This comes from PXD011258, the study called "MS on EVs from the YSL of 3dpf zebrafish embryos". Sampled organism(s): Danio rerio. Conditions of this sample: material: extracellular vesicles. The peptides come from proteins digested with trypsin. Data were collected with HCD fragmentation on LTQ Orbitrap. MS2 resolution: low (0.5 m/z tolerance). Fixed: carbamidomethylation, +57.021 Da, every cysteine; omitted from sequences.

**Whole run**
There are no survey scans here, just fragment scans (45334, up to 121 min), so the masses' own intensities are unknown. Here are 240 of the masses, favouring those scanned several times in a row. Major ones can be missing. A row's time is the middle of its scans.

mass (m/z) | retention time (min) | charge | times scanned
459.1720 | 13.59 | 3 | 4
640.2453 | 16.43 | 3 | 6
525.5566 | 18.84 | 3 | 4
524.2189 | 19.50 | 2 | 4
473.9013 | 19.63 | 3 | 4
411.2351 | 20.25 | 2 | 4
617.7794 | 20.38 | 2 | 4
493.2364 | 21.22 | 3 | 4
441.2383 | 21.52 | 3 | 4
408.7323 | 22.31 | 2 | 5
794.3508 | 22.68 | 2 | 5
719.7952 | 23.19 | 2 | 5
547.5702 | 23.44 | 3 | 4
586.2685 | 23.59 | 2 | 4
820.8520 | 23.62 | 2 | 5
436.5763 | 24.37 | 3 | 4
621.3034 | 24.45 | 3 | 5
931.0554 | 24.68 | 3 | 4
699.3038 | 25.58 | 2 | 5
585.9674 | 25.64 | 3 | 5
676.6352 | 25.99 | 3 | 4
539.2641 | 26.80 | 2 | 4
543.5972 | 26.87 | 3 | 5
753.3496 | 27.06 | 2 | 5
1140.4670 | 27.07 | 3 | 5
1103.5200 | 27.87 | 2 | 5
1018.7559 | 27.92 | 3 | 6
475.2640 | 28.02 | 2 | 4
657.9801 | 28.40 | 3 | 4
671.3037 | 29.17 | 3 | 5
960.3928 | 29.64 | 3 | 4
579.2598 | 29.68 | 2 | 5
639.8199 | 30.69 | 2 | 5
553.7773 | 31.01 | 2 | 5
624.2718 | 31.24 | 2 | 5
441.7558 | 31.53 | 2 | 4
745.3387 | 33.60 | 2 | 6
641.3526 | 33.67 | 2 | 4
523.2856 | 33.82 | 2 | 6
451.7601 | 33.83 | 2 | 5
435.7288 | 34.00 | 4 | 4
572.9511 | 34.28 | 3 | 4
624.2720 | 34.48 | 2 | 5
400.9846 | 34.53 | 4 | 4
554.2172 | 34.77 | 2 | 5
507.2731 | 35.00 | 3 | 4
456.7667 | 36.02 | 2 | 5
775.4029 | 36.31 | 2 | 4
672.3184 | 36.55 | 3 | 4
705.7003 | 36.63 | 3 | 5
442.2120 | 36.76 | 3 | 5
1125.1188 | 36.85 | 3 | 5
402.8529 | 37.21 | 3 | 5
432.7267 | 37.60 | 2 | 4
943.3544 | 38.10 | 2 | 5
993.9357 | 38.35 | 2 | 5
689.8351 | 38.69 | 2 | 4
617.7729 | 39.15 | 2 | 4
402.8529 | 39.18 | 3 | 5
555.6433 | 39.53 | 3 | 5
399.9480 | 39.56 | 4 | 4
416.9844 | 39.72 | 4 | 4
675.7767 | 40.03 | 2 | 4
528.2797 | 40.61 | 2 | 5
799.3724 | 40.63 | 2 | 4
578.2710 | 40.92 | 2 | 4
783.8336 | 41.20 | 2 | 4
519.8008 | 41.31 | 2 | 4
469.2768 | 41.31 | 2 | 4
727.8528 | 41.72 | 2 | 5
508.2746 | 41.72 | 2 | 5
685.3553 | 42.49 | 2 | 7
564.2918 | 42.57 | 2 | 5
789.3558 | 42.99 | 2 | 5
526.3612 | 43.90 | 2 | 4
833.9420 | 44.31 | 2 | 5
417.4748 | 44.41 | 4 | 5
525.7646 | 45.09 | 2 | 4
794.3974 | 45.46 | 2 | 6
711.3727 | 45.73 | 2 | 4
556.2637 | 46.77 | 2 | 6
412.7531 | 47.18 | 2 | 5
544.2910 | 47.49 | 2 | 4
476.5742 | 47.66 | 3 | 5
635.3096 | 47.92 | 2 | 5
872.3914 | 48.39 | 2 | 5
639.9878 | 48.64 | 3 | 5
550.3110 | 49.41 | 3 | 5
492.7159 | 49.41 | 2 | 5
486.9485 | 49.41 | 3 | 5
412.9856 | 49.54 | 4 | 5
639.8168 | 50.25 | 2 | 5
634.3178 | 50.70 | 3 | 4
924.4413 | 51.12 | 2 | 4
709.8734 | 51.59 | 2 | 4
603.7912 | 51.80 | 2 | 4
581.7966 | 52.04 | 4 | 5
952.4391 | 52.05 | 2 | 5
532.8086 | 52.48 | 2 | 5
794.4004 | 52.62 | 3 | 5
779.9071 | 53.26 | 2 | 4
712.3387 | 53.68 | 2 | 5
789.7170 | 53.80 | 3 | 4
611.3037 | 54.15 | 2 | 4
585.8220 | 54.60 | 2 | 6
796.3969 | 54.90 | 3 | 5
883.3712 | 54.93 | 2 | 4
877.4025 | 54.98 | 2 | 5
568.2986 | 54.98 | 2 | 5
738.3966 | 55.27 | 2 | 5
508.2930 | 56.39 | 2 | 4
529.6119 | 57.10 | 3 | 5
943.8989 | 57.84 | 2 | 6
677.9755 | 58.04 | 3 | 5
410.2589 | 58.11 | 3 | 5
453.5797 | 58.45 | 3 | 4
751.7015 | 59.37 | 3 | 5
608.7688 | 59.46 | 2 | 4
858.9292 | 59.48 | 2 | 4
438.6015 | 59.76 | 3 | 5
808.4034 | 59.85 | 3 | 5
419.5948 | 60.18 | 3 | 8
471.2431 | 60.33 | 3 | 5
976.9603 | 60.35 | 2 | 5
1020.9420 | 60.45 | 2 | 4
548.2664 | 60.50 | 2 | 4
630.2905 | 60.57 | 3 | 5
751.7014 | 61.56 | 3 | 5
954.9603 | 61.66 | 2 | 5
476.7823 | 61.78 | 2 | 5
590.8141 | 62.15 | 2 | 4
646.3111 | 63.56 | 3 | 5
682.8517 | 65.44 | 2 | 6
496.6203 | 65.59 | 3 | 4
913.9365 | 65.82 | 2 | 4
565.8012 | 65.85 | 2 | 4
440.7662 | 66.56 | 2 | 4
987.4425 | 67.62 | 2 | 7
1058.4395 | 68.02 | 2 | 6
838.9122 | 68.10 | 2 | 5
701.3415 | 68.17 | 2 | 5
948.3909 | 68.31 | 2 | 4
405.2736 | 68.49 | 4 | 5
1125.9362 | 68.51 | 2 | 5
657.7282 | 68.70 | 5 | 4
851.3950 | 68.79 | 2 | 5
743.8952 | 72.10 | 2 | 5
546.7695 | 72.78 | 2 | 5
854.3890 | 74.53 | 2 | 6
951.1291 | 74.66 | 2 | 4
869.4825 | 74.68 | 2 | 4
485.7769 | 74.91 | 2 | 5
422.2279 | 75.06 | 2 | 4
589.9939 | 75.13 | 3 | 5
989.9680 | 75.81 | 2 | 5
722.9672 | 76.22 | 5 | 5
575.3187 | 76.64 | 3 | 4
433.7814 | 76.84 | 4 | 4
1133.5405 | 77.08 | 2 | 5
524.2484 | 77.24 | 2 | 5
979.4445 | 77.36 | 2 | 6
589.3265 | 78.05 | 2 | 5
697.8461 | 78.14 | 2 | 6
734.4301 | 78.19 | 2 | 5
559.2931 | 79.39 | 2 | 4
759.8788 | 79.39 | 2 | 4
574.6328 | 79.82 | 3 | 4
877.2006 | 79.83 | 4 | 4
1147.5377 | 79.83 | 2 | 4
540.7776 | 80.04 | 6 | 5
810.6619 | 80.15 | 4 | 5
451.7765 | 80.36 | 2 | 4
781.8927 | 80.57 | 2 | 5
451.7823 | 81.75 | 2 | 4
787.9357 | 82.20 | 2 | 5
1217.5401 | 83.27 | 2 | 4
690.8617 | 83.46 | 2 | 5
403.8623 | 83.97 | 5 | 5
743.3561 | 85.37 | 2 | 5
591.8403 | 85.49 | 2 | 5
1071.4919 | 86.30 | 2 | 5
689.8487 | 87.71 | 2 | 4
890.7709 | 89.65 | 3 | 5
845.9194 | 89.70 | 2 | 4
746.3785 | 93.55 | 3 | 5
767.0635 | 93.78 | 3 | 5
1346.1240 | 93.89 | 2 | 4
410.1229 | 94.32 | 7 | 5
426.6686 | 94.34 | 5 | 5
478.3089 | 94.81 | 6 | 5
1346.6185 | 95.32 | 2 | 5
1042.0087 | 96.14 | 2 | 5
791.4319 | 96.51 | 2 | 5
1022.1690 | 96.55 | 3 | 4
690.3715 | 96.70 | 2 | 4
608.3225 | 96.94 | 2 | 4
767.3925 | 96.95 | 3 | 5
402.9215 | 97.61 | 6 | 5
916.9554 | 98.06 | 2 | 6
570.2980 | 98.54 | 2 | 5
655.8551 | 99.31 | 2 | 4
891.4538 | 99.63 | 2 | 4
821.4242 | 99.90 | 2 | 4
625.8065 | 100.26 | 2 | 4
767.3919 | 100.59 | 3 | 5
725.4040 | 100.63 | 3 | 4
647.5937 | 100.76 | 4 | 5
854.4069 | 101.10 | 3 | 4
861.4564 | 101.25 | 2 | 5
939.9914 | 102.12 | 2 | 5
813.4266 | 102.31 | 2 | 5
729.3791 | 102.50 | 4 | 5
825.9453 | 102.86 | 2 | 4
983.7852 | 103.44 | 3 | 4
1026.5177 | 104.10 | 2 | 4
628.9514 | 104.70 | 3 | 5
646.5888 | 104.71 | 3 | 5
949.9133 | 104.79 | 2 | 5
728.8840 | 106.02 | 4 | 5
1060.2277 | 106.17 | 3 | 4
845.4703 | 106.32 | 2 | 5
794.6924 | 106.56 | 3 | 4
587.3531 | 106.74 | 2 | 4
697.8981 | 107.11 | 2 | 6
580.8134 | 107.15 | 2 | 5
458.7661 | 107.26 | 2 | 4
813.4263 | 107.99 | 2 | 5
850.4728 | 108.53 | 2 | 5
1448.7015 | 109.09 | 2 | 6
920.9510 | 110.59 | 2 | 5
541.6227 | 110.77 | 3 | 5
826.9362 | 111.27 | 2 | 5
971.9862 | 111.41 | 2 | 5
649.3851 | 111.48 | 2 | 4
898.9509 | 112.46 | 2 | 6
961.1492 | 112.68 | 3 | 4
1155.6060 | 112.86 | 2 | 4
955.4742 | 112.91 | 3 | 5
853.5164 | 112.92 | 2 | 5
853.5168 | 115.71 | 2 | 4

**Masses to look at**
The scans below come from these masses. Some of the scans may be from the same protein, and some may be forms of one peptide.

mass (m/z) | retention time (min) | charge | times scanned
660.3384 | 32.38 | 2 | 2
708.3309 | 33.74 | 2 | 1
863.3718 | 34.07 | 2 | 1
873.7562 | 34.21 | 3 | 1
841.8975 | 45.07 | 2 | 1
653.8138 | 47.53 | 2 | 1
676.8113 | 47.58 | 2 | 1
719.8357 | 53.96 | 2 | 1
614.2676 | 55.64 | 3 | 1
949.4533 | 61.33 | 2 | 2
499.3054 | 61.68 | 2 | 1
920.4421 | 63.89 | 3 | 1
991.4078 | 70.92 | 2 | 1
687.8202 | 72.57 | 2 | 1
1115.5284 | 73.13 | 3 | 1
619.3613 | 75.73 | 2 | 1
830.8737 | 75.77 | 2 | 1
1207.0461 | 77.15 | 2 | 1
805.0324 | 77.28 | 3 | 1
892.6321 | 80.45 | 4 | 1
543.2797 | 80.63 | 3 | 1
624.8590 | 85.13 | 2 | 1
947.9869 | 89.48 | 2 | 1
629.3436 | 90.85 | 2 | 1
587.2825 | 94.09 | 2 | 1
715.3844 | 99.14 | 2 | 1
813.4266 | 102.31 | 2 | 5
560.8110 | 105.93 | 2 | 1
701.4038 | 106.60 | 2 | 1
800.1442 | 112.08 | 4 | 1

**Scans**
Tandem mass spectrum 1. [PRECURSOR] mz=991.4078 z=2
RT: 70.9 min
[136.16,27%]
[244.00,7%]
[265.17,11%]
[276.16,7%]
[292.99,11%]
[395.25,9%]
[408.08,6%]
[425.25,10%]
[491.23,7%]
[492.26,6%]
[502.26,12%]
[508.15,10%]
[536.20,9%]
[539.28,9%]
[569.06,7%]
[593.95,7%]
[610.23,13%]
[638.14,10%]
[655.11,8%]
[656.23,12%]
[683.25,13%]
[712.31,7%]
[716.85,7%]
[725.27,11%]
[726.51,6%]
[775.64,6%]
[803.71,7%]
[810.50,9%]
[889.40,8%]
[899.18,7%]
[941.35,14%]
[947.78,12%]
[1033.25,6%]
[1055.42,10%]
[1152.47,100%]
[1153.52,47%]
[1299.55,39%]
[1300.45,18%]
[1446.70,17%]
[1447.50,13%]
Matched peaks:
1152.47 → y10
1153.52 → y10 iso1
1299.55 → y11
1300.45 → y11 iso1
1446.70 → y12
941.35 → y8
683.25 → b6
610.23 → y5
1447.50 → y12 iso1
265.17 → a2
292.99 → b2
725.27 → y6
1055.42 → y9
425.25 → y3
508.15 → a5
536.20 → b5
539.28 → y4
276.16 → b2-NH3
244.00 → y2-H2O
408.08 → b3
Peptide matches:
  YEDGAFFPNSEDANYDK [confident]
Protein: Protein deacetylase HDAC6 (hdac6, F8W4B7)

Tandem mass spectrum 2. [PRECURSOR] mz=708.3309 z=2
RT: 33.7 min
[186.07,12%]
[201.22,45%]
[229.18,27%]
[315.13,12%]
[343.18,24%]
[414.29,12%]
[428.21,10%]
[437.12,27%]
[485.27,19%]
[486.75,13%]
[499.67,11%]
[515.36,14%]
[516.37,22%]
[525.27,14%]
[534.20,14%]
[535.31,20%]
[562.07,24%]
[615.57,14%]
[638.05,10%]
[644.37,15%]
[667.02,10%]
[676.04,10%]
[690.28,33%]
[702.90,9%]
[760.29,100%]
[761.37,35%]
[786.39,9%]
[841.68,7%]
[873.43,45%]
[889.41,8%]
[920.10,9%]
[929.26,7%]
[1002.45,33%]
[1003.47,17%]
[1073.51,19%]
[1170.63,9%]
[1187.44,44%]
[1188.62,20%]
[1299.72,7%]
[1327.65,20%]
Matched peaks:
760.29 → y6
873.43 → y7
201.22 → a2
1187.44 → y10
761.37 → y6 iso1
1002.45 → y8
229.18 → b2
343.18 → b3
1188.62 → y10 iso1
1073.51 → y9
1003.47 → y8 iso1
525.27 → b5-H2O
534.20 → y4
515.36 → a5
414.29 → b4
315.13 → a3
428.21 → y7-H2O²⁺
1170.63 → y10-NH3
1299.72 → y11-NH3
Peptide matches:
  VENAELPEEEEK [confident]
Protein: 26S proteasome non-ATPase regulatory subunit 1 (psmd1, F1QK93)

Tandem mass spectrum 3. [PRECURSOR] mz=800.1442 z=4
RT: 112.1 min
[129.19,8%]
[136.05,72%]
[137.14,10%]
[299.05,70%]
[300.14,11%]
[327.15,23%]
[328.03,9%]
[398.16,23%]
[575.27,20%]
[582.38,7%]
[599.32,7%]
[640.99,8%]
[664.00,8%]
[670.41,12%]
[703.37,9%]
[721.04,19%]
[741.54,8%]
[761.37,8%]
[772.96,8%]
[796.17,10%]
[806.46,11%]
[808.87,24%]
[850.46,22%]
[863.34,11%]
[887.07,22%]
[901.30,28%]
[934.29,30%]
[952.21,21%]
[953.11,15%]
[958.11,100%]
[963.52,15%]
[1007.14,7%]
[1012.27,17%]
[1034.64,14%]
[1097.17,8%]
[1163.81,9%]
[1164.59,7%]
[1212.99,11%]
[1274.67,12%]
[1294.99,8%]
Matched peaks:
958.11 → y25³⁺
136.05 → imm. Y
299.05 → a2
901.30 → y23³⁺
808.87 → y21³⁺
398.16 → b3
327.15 → b2
850.46 → y7
887.07 → y15²⁺
575.27 → y5
963.52 → y8
1034.64 → y9
863.34 → y22³⁺
1212.99 → y21²⁺
1163.81 → y10 or y20²⁺
703.37 → y6
664.00 → y11²⁺
582.38 → y10²⁺
Peptide matches:
  YYAVNYPLRDGIDDESYEAIFKPIMSK [confident]
Protein: Histone deacetylase 1 (hdac1, A0A2R8QIW0)

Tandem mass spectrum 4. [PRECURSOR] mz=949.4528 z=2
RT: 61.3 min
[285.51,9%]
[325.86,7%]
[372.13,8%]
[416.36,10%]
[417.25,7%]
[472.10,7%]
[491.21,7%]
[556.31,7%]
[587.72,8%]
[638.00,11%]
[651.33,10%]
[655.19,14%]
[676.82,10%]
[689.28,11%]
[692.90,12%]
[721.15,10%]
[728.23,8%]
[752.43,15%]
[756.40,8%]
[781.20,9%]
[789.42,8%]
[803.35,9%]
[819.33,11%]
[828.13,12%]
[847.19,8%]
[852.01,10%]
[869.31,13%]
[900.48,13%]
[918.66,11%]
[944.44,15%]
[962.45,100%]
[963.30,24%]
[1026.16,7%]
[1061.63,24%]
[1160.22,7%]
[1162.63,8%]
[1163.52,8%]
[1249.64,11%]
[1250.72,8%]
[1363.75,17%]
Matched peaks:
962.45 → y8
1061.63 → y9
963.30 → y8 iso1
1363.75 → y12
944.44 → y8-H2O
752.43 → y6
1249.64 → y11
651.33 → y5
1162.63 → y10
372.13 → b5
1250.72 → y11 iso1
1163.52 → y10 iso1
Peptide matches:
  GGGLSYNSTVPLTQCSEK [confident]
Protein: Developmentally-regulated GTP-binding protein 2 (drg2, Q6TH20)

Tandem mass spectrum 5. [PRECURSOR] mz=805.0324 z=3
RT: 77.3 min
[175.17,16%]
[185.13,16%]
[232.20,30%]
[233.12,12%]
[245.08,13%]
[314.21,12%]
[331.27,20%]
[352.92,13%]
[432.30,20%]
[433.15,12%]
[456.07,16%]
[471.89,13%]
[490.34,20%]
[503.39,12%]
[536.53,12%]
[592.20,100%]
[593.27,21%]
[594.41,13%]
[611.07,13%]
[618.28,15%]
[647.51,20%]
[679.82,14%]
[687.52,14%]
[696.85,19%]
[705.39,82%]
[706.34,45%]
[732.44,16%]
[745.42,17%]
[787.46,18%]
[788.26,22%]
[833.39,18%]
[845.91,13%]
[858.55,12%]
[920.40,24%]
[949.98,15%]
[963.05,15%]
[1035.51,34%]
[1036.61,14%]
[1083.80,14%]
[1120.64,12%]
Matched peaks:
592.20 → y5
705.39 → y6
706.34 → y6 iso1
1035.51 → y9
232.20 → y2
920.40 → y8
593.27 → y5 iso1
647.51 → y11²⁺
331.27 → y3
432.30 → y4
833.39 → y7
745.42 → b7-H2O
175.17 → y1
185.13 → a2
1036.61 → y9 iso1
845.91 → b15-H2O²⁺
503.39 → b9²⁺
314.21 → y3-NH3
858.55 → b8-H2O
Peptide matches:
  VLGENYSLEDEEDSQICTVGR [confident]
Protein: 116 kDa U5 small nuclear ribonucleoprotein component isoform X1 (eftud2, A0AC58IHT3)

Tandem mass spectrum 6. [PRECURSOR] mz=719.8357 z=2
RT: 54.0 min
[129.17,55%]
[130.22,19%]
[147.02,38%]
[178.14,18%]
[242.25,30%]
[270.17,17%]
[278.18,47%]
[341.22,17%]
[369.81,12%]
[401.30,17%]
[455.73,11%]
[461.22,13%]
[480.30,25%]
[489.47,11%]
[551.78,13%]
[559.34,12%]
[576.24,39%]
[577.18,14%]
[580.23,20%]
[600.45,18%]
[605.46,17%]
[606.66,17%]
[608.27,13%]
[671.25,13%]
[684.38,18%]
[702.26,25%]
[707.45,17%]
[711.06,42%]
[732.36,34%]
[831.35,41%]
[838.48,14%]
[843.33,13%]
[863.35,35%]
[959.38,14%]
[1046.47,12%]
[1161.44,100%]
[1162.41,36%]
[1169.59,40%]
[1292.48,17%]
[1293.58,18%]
Matched peaks:
1161.44 → b10
129.17 → y1-H2O
278.18 → y2
711.06 → prec-H2O²⁺
831.35 → b7
576.24 → b4
147.02 → y1
1162.41 → b10 iso1
863.35 → y8
732.36 → b6
480.30 → y4 or b8²⁺
1292.48 → b11
707.45 → y6
959.38 → b8
577.18 → b4 iso1
608.27 → y5
461.22 → b3
1046.47 → b9
Peptide matches:
  [+42.0106]-RFDDGVVQSDMK [likely]
Protein: a variant or close relative of Heat shock cognate 71 kDa protein (hspa8, Q90473), if the peptide is right

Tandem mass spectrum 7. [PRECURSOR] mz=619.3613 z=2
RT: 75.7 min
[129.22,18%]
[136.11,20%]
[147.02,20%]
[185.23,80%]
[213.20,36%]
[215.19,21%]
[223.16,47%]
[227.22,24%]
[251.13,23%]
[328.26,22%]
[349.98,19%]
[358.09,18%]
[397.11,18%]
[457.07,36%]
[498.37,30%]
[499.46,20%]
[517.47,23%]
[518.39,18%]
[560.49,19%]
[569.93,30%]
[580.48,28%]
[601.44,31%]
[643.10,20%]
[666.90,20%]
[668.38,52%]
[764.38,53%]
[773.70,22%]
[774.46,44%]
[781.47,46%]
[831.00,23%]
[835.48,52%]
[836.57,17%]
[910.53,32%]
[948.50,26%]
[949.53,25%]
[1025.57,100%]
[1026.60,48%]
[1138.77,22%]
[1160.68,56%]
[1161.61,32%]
Matched peaks:
1025.57 → y9
185.23 → a2
668.38 → y6
1026.60 → y9 iso1
781.47 → y7
457.07 → b4
213.20 → b2
910.53 → y8
569.93 → y10²⁺
498.37 → y4
1138.77 → y10
328.26 → b3
147.02 → y1
Peptide matches:
  VLDELGIHLTK [confident]
Protein: 116 kDa U5 small nuclear ribonucleoprotein component isoform X1 (eftud2, A0AC58IHT3)

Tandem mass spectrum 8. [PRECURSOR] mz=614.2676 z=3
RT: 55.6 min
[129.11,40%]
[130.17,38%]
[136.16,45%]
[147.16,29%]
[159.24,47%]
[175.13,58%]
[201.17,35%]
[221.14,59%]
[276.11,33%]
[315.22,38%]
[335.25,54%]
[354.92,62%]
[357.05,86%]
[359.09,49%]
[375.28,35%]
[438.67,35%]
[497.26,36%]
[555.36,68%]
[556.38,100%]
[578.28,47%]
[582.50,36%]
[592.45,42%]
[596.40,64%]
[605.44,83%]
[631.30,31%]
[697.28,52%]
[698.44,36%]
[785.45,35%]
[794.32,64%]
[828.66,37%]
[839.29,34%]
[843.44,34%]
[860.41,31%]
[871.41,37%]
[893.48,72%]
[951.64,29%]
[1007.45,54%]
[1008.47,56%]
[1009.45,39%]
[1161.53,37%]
Matched peaks:
175.13 → y1
697.28 → y6
359.09 → b4
159.24 → imm. W
136.16 → imm. Y
129.11 → a2
871.41 → y15²⁺
1161.53 → y9
497.26 → y4
785.45 → y13²⁺
860.41 → y7
Peptide matches:
  VGDSSAYDWYEAGHQR [confident]
Protein: Aspartyl/asparaginyl beta-hydroxylase isoform X3 (unm_hu7910, A0A2R8QJF6)

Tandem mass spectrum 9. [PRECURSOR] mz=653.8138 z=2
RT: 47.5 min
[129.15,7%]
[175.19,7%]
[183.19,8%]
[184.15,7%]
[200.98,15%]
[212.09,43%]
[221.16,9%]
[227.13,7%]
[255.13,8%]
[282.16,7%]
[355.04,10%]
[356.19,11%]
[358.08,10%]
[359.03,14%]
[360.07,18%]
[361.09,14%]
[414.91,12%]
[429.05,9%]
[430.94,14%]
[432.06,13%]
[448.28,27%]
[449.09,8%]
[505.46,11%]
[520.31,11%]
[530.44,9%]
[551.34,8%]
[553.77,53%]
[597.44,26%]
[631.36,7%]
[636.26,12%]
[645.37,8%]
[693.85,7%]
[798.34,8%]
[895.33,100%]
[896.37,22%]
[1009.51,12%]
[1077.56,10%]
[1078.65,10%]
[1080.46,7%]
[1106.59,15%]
Matched peaks:
895.33 → y8
553.77 → y10²⁺
448.28 → y8²⁺
597.44 → y11²⁺
896.37 → y8 iso1
200.98 → b2
1106.59 → y10
1009.51 → y9
505.46 → y9²⁺
356.19 → y6²⁺
551.34 → y5
183.19 → b2-H2O
798.34 → y7
175.19 → y1
Peptide matches:
  ISPNPSCTAFGR [confident]
Protein: WD repeat-containing protein 75 (wdr75, Q7ZVR1)

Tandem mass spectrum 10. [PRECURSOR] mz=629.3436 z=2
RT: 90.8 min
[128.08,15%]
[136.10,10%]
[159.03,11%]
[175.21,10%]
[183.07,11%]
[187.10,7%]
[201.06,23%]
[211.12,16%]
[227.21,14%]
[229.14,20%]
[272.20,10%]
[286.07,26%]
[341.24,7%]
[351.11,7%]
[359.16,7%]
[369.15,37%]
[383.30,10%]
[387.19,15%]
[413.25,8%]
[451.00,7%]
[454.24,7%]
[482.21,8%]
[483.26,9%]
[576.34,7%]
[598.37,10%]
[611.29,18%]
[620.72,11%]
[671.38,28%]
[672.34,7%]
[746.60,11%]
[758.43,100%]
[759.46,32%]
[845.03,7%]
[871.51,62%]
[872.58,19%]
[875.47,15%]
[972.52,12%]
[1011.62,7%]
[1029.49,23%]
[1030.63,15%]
Matched peaks:
758.43 → y7
871.51 → y8
369.15 → b4-H2O or y3-H2O
759.46 → y7 iso1
671.38 → y6
286.07 → b3
1029.49 → y10
201.06 → a2
229.14 → b2
872.58 → y8 iso1
211.12 → b2-H2O
387.19 → y3 or b4
1030.63 → y10 iso1
972.52 → y9
175.21 → y1
483.26 → y4-H2O
482.21 → b5-H2O
672.34 → y6 iso1
359.16 → a4
1011.62 → y10-H2O
Peptide matches:
  [+42.0106]-DAGTISGLNVLR [likely]
Protein: a variant or close relative of Heat shock cognate 71 kDa protein (hspa8, Q90473), if the peptide is right

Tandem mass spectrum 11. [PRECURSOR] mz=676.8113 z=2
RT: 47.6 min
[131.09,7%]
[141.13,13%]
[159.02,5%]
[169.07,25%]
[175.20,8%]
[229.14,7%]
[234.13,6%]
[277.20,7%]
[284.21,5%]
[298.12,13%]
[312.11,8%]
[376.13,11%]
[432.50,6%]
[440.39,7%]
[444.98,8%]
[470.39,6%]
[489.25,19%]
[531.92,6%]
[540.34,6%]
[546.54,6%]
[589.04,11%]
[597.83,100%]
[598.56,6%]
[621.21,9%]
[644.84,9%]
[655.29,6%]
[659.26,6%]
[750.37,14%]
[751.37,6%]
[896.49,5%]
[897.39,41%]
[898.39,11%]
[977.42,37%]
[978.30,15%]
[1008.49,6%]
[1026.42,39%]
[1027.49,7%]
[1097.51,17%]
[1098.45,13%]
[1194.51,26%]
Matched peaks:
597.83 → y10²⁺
897.39 → y7
1026.42 → y8
977.42 → a9
1194.51 → y10
1097.51 → y9
750.37 → y6
141.13 → b2-H2O
1098.45 → y9 iso1
898.39 → y7 iso1
589.04 → y10-H2O²⁺
376.13 → y6²⁺
621.21 → y5
131.09 → a2
1027.49 → y8 iso1
540.34 → y9-H2O²⁺
234.13 → y2
751.37 → y6 iso1
1008.49 → y8-H2O
159.02 → b2
Peptide matches:
  SAPAEFECINSK [confident]
Protein: Copine-3 (cpne3, F1Q9D2)

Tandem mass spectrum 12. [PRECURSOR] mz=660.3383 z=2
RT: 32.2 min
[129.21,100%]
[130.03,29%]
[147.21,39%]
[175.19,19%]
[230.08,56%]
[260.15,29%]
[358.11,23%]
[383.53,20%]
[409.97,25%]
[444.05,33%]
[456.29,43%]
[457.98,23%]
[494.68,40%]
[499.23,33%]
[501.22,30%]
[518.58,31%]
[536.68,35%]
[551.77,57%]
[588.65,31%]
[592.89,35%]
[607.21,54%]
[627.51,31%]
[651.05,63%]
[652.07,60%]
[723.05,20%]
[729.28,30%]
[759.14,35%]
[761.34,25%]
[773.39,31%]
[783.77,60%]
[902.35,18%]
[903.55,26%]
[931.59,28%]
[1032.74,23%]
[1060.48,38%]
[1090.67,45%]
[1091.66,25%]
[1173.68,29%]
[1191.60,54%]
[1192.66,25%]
Matched peaks:
129.21 → y1-H2O
651.05 → prec-H2O²⁺
230.08 → b2
1191.60 → y11
1090.67 → y10
456.29 → b4-H2O
147.21 → y1
1060.48 → b10
759.14 → y7
260.15 → y2
1173.68 → b11
931.59 → b9
761.34 → b7
409.97 → b8²⁺
1091.66 → y10 iso1
1192.66 → y11 iso1
Peptide matches:
  KTDESAEGIELK [confident]
Protein: Large neutral amino acids transporter small subunit 2 (slc7a8a, E7EXU6)

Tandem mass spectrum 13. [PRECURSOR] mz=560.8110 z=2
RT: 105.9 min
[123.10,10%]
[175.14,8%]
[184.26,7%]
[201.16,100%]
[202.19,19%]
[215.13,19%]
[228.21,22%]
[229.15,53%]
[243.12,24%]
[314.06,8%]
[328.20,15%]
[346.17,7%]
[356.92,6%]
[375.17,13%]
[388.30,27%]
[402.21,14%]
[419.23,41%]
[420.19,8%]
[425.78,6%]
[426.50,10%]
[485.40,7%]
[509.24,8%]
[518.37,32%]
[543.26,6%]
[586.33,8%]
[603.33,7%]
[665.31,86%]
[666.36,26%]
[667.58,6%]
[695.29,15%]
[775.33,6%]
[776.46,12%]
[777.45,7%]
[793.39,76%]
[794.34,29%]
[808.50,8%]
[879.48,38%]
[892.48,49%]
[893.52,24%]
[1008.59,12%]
Matched peaks:
201.16 → a2
665.31 → y5
793.39 → y6
229.15 → b2
892.48 → y7
419.23 → y3
518.37 → y4
794.34 → y6 iso1
666.36 → y5 iso1
893.52 → y7 iso1
328.20 → b3
402.21 → y3-NH3
776.46 → y6-NH3
175.14 → y1
586.33 → b5-NH3
420.19 → y3 iso1
603.33 → b5
777.45 → y6-NH3 iso1
775.33 → y6-H2O
Peptide matches:
  DIVQFVPFR [confident]
Protein: Copine-3 (cpne3, F1Q9D2)

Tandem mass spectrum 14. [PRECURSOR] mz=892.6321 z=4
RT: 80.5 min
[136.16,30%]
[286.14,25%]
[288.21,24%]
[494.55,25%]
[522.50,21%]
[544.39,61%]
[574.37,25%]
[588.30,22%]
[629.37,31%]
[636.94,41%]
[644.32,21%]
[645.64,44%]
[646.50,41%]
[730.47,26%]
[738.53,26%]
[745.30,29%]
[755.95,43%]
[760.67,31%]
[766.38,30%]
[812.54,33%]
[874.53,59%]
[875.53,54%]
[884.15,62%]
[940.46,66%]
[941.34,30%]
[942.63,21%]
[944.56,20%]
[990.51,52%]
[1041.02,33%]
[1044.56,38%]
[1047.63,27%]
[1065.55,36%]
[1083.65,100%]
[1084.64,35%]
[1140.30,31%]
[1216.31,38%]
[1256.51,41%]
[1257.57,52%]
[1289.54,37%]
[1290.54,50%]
Matched peaks:
1083.65 → y19²⁺
544.39 → b10²⁺
874.53 → y15²⁺
990.51 → y17²⁺
645.64 → b12²⁺
1256.51 → y11
1044.56 → y9
1289.54 → b12
760.67 → y20³⁺
1140.30 → y20²⁺
136.16 → imm. Y
766.38 → y13²⁺
745.30 → b6
730.47 → b14²⁺
494.55 → y8²⁺
644.32 → b5
944.56 → a9
Peptide matches:
  IEHTYTGGLDSDLGETMSECDPDGPLMCHTTK [probable]
Protein: 116 kDa U5 small nuclear ribonucleoprotein component isoform X1 (eftud2, A0AC58IHT3)

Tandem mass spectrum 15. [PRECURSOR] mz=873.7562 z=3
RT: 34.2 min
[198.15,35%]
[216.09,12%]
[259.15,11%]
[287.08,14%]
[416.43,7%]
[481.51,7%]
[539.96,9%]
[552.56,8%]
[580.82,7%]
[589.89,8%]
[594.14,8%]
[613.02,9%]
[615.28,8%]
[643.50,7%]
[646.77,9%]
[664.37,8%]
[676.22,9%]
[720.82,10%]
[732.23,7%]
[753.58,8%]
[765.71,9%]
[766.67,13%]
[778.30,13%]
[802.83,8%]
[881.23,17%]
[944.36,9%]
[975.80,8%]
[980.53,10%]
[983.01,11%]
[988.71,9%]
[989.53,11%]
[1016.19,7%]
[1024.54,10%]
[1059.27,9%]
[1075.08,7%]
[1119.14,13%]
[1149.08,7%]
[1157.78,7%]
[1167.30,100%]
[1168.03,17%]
Matched peaks:
1167.30 → y25²⁺
198.15 → b3-H2O
881.23 → y19²⁺
287.08 → b4
766.67 → y16²⁺
216.09 → b3
259.15 → a4
1024.54 → y22²⁺
615.28 → a8
664.37 → b16-H2O²⁺
1075.08 → y23²⁺
643.50 → b8
Peptide matches:
  GSAAPSTASEDGGAADTGNTAGQSVALKK [probable]
Protein: Large neutral amino acids transporter small subunit 2 (slc7a8a, E7EXU6)

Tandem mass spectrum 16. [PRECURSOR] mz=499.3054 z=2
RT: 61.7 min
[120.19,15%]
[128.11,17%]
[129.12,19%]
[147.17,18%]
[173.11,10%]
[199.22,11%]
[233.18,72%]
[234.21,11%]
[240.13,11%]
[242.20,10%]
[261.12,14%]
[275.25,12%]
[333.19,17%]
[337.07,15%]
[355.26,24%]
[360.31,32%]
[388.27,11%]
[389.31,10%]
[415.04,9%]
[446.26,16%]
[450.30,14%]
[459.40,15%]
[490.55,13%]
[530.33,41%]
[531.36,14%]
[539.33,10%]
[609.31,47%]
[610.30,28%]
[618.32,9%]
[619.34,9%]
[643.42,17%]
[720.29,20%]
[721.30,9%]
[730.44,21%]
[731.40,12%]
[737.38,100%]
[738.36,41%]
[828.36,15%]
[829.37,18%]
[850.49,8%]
Matched peaks:
530.33 → y5
355.26 → b4
730.44 → y7
129.12 → y1-H2O
147.17 → y1
643.42 → y6
337.07 → b4-H2O
459.40 → y4
531.36 → y5 iso1
450.30 → b5-H2O
490.55 → prec-H2O²⁺
275.25 → y2
731.40 → y7 iso1
388.27 → y3
240.13 → a3
539.33 → b6
Peptide matches:
  [-17.0265]-QGVSLAALKK [confident]
Protein: Histone H1 (si:dkey-261m9.12, E7F5A4)

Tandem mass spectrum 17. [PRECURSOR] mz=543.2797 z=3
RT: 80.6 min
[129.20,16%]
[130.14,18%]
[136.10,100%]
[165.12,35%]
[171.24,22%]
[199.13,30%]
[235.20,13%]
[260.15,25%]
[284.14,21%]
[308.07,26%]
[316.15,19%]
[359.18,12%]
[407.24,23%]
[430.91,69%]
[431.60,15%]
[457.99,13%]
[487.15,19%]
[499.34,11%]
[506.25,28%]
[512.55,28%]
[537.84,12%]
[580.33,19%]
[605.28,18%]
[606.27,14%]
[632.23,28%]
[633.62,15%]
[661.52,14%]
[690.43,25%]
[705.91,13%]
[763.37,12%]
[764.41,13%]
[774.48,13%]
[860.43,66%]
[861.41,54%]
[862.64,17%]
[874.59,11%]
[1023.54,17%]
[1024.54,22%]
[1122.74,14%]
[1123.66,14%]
Matched peaks:
136.10 → imm. Y
430.91 → y7²⁺
860.43 → y7
512.55 → y8²⁺
632.23 → y5
506.25 → b4
308.07 → b2
407.24 → b3
130.14 → y1-NH3
605.28 → b5
1023.54 → y8
763.37 → y6
Peptide matches:
  FCVVVYPMEEVKK [confident]
Protein: Large neutral amino acids transporter small subunit 2 (slc7a8a, E7EXU6)

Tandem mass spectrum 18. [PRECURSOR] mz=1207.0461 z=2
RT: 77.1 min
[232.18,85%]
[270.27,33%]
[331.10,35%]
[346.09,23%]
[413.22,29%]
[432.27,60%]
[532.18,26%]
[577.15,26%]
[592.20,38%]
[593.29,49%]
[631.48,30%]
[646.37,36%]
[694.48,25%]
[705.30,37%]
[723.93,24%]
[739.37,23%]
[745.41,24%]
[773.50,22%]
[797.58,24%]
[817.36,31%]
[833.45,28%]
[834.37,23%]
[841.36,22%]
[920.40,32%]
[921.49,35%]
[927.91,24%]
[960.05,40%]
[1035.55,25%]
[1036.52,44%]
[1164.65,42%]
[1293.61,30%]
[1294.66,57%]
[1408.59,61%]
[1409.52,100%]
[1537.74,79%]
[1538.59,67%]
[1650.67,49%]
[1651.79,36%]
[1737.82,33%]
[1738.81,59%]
Same neutral mass as scan 5, at another charge and at about the same time. The peaks in common include scan 5's y2, y3, y4, y5, y6, y7, y8 and y9.
Matched peaks:
232.18 → y2
1537.74 → y13
1538.59 → y13 iso1
1408.59 → y12
432.27 → y4
1650.67 → y14
1164.65 → y10
592.20 → y5
705.30 → y6
1651.79 → y14 iso1
331.10 → y3
1737.82 → y15
270.27 → b3
920.40 → y8
1293.61 → y11
833.45 → y7
1035.55 → y9
745.41 → b7-H2O
Peptide matches:
  VLGENYSLEDEEDSQICTVGR [confident]
Protein: 116 kDa U5 small nuclear ribonucleoprotein component isoform X1 (eftud2, A0AC58IHT3)

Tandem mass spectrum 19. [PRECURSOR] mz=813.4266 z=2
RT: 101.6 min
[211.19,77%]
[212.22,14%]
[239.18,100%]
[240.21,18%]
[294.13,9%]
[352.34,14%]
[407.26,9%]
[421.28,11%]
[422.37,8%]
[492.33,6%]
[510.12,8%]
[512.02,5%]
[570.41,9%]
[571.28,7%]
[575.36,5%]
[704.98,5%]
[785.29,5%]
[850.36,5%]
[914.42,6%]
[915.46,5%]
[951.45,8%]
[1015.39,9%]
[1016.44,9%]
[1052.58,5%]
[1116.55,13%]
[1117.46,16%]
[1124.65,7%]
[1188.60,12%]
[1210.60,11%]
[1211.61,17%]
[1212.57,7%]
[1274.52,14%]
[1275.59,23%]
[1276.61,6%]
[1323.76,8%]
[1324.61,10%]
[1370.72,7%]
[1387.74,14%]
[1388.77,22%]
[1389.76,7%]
Matched peaks: nothing assigned
Peptide matches: no peptide assigned

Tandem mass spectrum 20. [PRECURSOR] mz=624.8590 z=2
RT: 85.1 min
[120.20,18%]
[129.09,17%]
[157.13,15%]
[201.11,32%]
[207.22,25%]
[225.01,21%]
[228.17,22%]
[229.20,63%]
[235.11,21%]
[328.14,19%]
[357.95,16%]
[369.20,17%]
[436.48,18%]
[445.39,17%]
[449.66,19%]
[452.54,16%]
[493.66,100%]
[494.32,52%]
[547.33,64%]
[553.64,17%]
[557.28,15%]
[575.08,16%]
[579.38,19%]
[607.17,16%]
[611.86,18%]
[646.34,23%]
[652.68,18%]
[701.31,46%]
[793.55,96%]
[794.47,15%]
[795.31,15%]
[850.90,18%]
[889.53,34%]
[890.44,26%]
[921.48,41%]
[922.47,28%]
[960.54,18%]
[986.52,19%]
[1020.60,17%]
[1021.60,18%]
Compared with scan 13, the neutral mass is about 128.10 Da heavier. Shared peaks include that scan's b2 and b3. Moved by the same mass: scan 13's y3 to 547.33 (y4 here), y4 to 646.34 (y5 here), y5 to 793.55 (y6 here), y6 to 921.48 (y7 here), y7 to 1020.60 (y8 here).
Matched peaks:
793.55 → y6
547.33 → y4
229.20 → b2
921.48 → y7
201.11 → a2
922.47 → y7 iso1
646.34 → y5
328.14 → b3
120.20 → imm. F
1020.60 → y8
129.09 → y1-H2O
794.47 → y6 iso1
Peptide matches:
  DIVQFVPFRK [confident]
Protein: Copine-3 (cpne3, F1Q9D2)

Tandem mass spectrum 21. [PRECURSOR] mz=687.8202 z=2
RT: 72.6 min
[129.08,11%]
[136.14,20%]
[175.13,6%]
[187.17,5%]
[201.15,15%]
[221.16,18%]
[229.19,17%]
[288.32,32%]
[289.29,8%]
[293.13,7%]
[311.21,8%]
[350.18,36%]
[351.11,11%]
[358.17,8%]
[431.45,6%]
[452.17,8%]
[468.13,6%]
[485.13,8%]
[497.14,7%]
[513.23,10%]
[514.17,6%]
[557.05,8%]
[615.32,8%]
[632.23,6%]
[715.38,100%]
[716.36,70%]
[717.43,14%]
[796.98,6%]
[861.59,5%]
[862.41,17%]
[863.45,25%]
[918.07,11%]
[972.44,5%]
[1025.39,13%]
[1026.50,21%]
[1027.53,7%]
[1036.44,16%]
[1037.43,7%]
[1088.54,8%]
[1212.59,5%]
Matched peaks:
715.38 → y7
350.18 → b3
288.32 → y2
221.16 → b2
862.41 → y8
1025.39 → y9
351.11 → b3 iso1
513.23 → b4
485.13 → a4
358.17 → y7²⁺
175.13 → y1
632.23 → a5
972.44 → b9
Peptide matches:
  YGEYFPGTGDLR [confident]
Protein: Histone deacetylase 1 (hdac1, A0A2R8QIW0)

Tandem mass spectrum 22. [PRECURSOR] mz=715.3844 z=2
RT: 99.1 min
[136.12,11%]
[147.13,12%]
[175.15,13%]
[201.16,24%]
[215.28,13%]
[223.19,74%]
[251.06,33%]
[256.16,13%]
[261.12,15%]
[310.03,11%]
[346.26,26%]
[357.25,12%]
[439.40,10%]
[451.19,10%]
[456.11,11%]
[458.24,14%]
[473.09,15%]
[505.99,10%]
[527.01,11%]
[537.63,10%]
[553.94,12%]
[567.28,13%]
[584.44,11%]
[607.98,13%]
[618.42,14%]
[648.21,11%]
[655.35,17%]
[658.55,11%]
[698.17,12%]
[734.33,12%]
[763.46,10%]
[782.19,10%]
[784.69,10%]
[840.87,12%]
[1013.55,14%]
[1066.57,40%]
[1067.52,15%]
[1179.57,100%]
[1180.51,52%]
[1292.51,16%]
Matched peaks:
1179.57 → y10
223.19 → a2
1180.51 → y10 iso1
1066.57 → y9
251.06 → b2
346.26 → b3-H2O
1292.51 → y11
1067.52 → y9 iso1
175.15 → y1
136.12 → imm. Y
648.21 → b6
451.19 → y3-H2O
782.19 → y6
Peptide matches:
  HILGLNIAEYMR [probable]
Protein: Large ribosomal subunit protein uL18 (rpl5b, Q6IQB1)

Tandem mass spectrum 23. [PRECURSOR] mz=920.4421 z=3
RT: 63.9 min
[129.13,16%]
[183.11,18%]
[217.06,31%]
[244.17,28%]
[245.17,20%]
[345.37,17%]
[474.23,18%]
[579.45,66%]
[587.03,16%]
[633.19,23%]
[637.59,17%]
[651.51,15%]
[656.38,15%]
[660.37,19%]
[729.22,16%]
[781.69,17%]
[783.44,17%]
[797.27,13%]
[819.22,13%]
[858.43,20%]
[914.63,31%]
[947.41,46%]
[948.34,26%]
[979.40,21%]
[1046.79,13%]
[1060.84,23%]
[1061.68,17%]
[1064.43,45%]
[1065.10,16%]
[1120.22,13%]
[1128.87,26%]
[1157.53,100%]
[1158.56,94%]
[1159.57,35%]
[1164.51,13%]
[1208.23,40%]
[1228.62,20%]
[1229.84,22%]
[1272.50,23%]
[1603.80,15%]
Matched peaks:
1157.53 → y11
579.45 → y11²⁺
947.41 → y9
1064.43 → y20²⁺
1208.23 → b23²⁺
217.06 → b2
244.17 → y2
948.34 → y9 iso1
1128.87 → y21²⁺
633.19 → b6
1272.50 → y24²⁺
979.40 → y18²⁺
1228.62 → y12
660.37 → y6
474.23 → y4
729.22 → y14²⁺
129.13 → y1-H2O
656.38 → y13-H2O²⁺
1164.51 → y22²⁺
Peptide matches:
  TDESAEGIELKEQTAPLSAEGEETPK [confident]
Protein: Large neutral amino acids transporter small subunit 2 (slc7a8a, E7EXU6)

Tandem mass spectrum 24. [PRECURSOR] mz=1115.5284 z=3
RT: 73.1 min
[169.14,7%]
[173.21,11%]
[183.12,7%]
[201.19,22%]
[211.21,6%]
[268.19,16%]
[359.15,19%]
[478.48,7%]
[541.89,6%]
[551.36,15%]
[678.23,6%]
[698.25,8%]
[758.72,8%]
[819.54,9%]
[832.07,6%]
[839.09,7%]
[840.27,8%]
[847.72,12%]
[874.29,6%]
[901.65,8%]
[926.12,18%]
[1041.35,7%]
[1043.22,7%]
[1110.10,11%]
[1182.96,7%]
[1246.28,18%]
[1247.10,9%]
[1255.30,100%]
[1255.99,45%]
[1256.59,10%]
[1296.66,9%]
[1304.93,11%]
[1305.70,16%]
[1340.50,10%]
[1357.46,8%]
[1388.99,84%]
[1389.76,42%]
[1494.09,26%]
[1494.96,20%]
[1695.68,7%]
Matched peaks:
1255.30 → y24²⁺
1388.99 → y27²⁺
1494.09 → y29²⁺
201.19 → b2
359.15 → b4
926.12 → y27³⁺
1246.28 → y24-H2O²⁺
551.36 → b6-H2O
847.72 → y15²⁺
1304.93 → y25²⁺
173.21 → a2
1340.50 → y26²⁺
183.12 → b2-H2O
1041.35 → y9
874.29 → b19²⁺
Peptide matches:
  TVGTPIPAVPGSTNTGTVPTPDKDSDSMETEDK [probable]
Protein: 26S proteasome non-ATPase regulatory subunit 1 (psmd1, F1QK93)

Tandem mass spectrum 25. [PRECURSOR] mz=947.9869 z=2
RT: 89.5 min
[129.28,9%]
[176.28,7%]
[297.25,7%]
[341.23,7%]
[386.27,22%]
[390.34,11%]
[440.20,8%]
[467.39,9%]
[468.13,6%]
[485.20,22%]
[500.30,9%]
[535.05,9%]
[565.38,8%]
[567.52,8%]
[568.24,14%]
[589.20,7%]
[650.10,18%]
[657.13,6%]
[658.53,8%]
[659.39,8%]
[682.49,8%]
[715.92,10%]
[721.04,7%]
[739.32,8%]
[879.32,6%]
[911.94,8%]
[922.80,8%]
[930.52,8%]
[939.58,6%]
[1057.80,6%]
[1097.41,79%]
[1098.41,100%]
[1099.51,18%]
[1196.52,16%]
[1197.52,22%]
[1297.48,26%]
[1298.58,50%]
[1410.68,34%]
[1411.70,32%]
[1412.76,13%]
Matched peaks:
1097.41 → y9
1410.68 → y12
1411.70 → y12 iso1
1297.48 → y11
485.20 → b5
386.27 → b4
1196.52 → y10
390.34 → y3
297.25 → b3-H2O
468.13 → b5-NH3
Peptide matches:
  VTNAVITVPAYFNDSQR [probable]
Protein: a variant or close relative of Heat shock cognate 71 kDa protein (hspa8, Q90473)

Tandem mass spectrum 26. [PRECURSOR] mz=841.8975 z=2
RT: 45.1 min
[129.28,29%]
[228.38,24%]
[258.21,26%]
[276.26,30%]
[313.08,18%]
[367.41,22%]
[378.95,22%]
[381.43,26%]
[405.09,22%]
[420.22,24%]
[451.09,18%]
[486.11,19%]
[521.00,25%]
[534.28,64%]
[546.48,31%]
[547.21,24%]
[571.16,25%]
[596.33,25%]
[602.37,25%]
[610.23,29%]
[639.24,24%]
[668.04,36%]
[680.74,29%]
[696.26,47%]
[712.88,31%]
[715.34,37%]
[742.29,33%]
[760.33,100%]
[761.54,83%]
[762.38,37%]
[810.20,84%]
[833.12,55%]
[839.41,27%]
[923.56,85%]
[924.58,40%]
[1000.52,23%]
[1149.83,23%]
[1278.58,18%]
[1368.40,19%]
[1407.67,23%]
Against scan 2, the neutral mass is about 267.13 Da heavier. The peaks in common include that scan's y4 and y6. Moved by the same mass: that scan's b3 to 610.23 (b5 here).
Matched peaks:
760.33 → y6
923.56 → b8
810.20 → b7
534.28 → y4
833.12 → prec-H2O²⁺
924.58 → b8 iso1
276.26 → y2
610.23 → b5
129.28 → y1-H2O
258.21 → y2-H2O
1407.67 → b12
367.41 → b3
405.09 → y3
1278.58 → b11
Peptide matches:
  [-17.0265]-QRVENAELPEEEEK [confident]
Protein: 26S proteasome non-ATPase regulatory subunit 1 (psmd1, F1QK93)

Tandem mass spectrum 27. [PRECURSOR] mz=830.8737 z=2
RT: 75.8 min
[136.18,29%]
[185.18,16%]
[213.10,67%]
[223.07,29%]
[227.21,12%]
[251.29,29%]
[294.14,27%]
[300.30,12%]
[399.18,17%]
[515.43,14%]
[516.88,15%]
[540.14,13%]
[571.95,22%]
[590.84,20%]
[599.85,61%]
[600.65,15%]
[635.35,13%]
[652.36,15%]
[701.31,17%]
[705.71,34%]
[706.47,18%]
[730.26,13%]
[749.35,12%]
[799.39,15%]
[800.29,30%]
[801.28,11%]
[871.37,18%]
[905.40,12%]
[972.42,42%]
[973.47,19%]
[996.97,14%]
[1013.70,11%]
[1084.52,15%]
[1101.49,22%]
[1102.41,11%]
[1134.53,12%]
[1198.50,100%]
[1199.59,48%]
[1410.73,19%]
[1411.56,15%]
Matched peaks:
1198.50 → y10
599.85 → y10²⁺
1199.59 → y10 iso1
972.42 → y8
705.71 → y12²⁺
800.29 → y6
223.07 → a2
294.14 → y2
1101.49 → y9
590.84 → y10-H2O²⁺
1410.73 → y12
973.47 → y8 iso1
871.37 → y7
701.31 → y5
1084.52 → y9-NH3
1411.56 → y12 iso1
749.35 → y13²⁺
1102.41 → y9 iso1
801.28 → y6 iso1
Peptide matches:
  YSPDPETAVEYDFK [confident]
Protein: Membrane-bound acylglycerophosphatidylinositol O-acyltransferase mboat7 (mboat7, Q7SZQ0)

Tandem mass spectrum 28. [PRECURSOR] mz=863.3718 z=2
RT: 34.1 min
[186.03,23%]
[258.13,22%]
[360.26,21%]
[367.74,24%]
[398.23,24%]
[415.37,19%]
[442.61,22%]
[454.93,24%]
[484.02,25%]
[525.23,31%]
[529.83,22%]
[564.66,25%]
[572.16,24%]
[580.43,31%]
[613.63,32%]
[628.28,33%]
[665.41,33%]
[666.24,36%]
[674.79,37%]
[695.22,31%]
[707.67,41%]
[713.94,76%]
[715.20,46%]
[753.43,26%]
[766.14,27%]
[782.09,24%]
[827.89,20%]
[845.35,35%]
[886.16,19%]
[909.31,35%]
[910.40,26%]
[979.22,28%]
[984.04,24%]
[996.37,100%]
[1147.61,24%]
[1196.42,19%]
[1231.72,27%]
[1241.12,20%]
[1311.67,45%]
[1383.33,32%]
Matched peaks:
996.37 → y9
1311.67 → y12
666.24 → y5
909.31 → y8
979.22 → y9-NH3
910.40 → y8 iso1
1147.61 → b13
398.23 → b5-NH3
1196.42 → y11
415.37 → b5
Peptide matches:
  SAANADSISGSVSCDER [probable]
Protein: Si:ch211-11k18.4 (si:ch211-11k18.4, E7F0T8)

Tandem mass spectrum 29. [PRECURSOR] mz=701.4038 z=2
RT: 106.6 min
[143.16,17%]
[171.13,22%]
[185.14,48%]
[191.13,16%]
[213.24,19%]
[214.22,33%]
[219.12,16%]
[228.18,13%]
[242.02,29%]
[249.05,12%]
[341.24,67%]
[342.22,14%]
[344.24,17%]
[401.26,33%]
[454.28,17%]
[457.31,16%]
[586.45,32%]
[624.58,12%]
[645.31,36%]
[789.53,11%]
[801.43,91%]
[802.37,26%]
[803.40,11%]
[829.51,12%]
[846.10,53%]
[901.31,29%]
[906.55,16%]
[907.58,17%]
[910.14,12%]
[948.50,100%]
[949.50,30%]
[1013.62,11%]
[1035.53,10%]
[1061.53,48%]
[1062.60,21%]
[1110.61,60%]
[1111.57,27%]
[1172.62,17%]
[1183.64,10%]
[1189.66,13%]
Matched peaks:
948.50 → y8
801.43 → y7
341.24 → b3
185.14 → a2
1061.53 → y9
645.31 → y11²⁺
401.26 → y7²⁺
586.45 → y10-H2O²⁺
949.50 → y8 iso1
802.37 → y7 iso1
1062.60 → y9 iso1
213.24 → b2
454.28 → b4
1172.62 → y10-NH3
1189.66 → y10
Peptide matches:
  LVQIFPEDISLK [probable]
Protein: Aspartyl/asparaginyl beta-hydroxylase isoform X3 (unm_hu7910, A0A2R8QJF6)

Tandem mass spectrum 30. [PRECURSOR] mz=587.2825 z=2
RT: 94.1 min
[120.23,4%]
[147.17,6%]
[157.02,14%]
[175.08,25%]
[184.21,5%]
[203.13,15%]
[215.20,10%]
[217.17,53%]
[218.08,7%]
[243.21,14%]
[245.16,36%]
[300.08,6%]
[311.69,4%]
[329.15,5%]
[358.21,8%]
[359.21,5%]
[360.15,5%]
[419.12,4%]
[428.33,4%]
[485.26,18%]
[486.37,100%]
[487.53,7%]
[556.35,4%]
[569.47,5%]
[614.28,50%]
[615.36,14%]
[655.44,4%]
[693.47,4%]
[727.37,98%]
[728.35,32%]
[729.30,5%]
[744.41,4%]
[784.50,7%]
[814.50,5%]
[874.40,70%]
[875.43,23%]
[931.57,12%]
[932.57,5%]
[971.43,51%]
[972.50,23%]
Matched peaks:
486.37 → y7²⁺
727.37 → y5
874.40 → y6
971.43 → y7
614.28 → y4
728.35 → y5 iso1
175.08 → y1 or a2
972.50 → y7 iso1
875.43 → y6 iso1
485.26 → y3
203.13 → b2
615.36 → y4 iso1
157.02 → y1-H2O
300.08 → b3
419.12 → a4
Peptide matches:
  SDPFLEFYR [confident]
Protein: Copine-3 (cpne3, F1Q9D2)

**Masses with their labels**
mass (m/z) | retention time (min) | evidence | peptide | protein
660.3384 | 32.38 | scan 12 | KTDESAEGIELK | slc7a8a
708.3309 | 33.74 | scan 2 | VENAELPEEEEK | psmd1
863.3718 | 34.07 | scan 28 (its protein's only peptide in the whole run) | SAANADSISGSVSCDER | si:ch211-11k18.4 (rests on one peptide)
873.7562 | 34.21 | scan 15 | GSAAPSTASEDGGAADTGNTAGQSVALKK | slc7a8a
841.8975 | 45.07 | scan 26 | [-17.0265]-QRVENAELPEEEEK | psmd1
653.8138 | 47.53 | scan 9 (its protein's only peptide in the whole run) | ISPNPSCTAFGR | wdr75 (rests on one peptide)
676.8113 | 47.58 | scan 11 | SAPAEFECINSK | cpne3
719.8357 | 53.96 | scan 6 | [+42.0106]-RFDDGVVQSDMK (uncertain) | a variant or close relative of hspa8, if the peptide is right
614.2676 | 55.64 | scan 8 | VGDSSAYDWYEAGHQR | Aspartyl/asparaginyl beta-hydroxylase isoform X3 (A0A2R8QJF6)
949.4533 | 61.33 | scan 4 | GGGLSYNSTVPLTQCSEK | drg2
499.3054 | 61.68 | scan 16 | [-17.0265]-QGVSLAALKK | si:dkey-261m9.12
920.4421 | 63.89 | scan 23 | TDESAEGIELKEQTAPLSAEGEETPK | slc7a8a
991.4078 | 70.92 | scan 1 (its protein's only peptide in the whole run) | YEDGAFFPNSEDANYDK | hdac6 (rests on one peptide)
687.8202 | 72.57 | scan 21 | YGEYFPGTGDLR | hdac1
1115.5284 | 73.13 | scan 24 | TVGTPIPAVPGSTNTGTVPTPDKDSDSMETEDK | psmd1
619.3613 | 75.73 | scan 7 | VLDELGIHLTK | eftud2
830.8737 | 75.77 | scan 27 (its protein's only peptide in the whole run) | YSPDPETAVEYDFK | mboat7 (rests on one peptide)
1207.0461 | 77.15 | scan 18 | VLGENYSLEDEEDSQICTVGR | eftud2
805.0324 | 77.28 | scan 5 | VLGENYSLEDEEDSQICTVGR | eftud2
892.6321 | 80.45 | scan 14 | IEHTYTGGLDSDLGETMSECDPDGPLMCHTTK | eftud2
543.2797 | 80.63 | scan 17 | FCVVVYPMEEVKK | slc7a8a
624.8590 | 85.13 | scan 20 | DIVQFVPFRK | cpne3
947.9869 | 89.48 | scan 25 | VTNAVITVPAYFNDSQR | a variant or close relative of hspa8
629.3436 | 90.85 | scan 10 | [+42.0106]-DAGTISGLNVLR (uncertain) | a variant or close relative of hspa8, if the peptide is right
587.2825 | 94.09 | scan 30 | SDPFLEFYR | cpne3
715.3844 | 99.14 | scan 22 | HILGLNIAEYMR | rpl5b
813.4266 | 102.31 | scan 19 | unlabelled | -
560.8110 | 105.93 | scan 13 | DIVQFVPFR | cpne3
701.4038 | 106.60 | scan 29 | LVQIFPEDISLK | Aspartyl/asparaginyl beta-hydroxylase isoform X3 (A0A2R8QJF6)
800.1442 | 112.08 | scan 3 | YYAVNYPLRDGIDDESYEAIFKPIMSK | hdac1

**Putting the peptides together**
- Scans 2, 24 and 26: 3 peptides of 26S proteasome non-ATPase regulatory subunit 1 (psmd1, F1QK93). These scans cover residues 111-124 and 271-303 of its 964 residues.
- Scans 3 and 21: 2 peptides of Histone deacetylase 1 (hdac1, A0A2R8QIW0). These scans cover residues 202-213 and 222-248 of its 484 residues.
- Scans 5, 7, 14 and 18: 3 peptides of 116 kDa U5 small nuclear ribonucleoprotein component isoform X1 (eftud2, A0AC58IHT3). These scans cover residues 396-406, 450-481 and 510-530 of its 973 residues.
- Scans 8 and 29: 2 peptides of Aspartyl/asparaginyl beta-hydroxylase isoform X3 (unm_hu7910, A0A2R8QJF6). These scans cover residues 288-299 and 380-395 of its 600 residues.
- Scans 11, 13, 20 and 30: 4 peptides of Copine-3 (cpne3, F1Q9D2). These scans cover residues 159-167, 241-252 and 484-493 of its 540 residues.
- Scans 12, 15, 17 and 23: 4 peptides of Large neutral amino acids transporter small subunit 2 (slc7a8a, E7EXU6). These scans cover residues 9-37 and 489-527 of its 531 residues.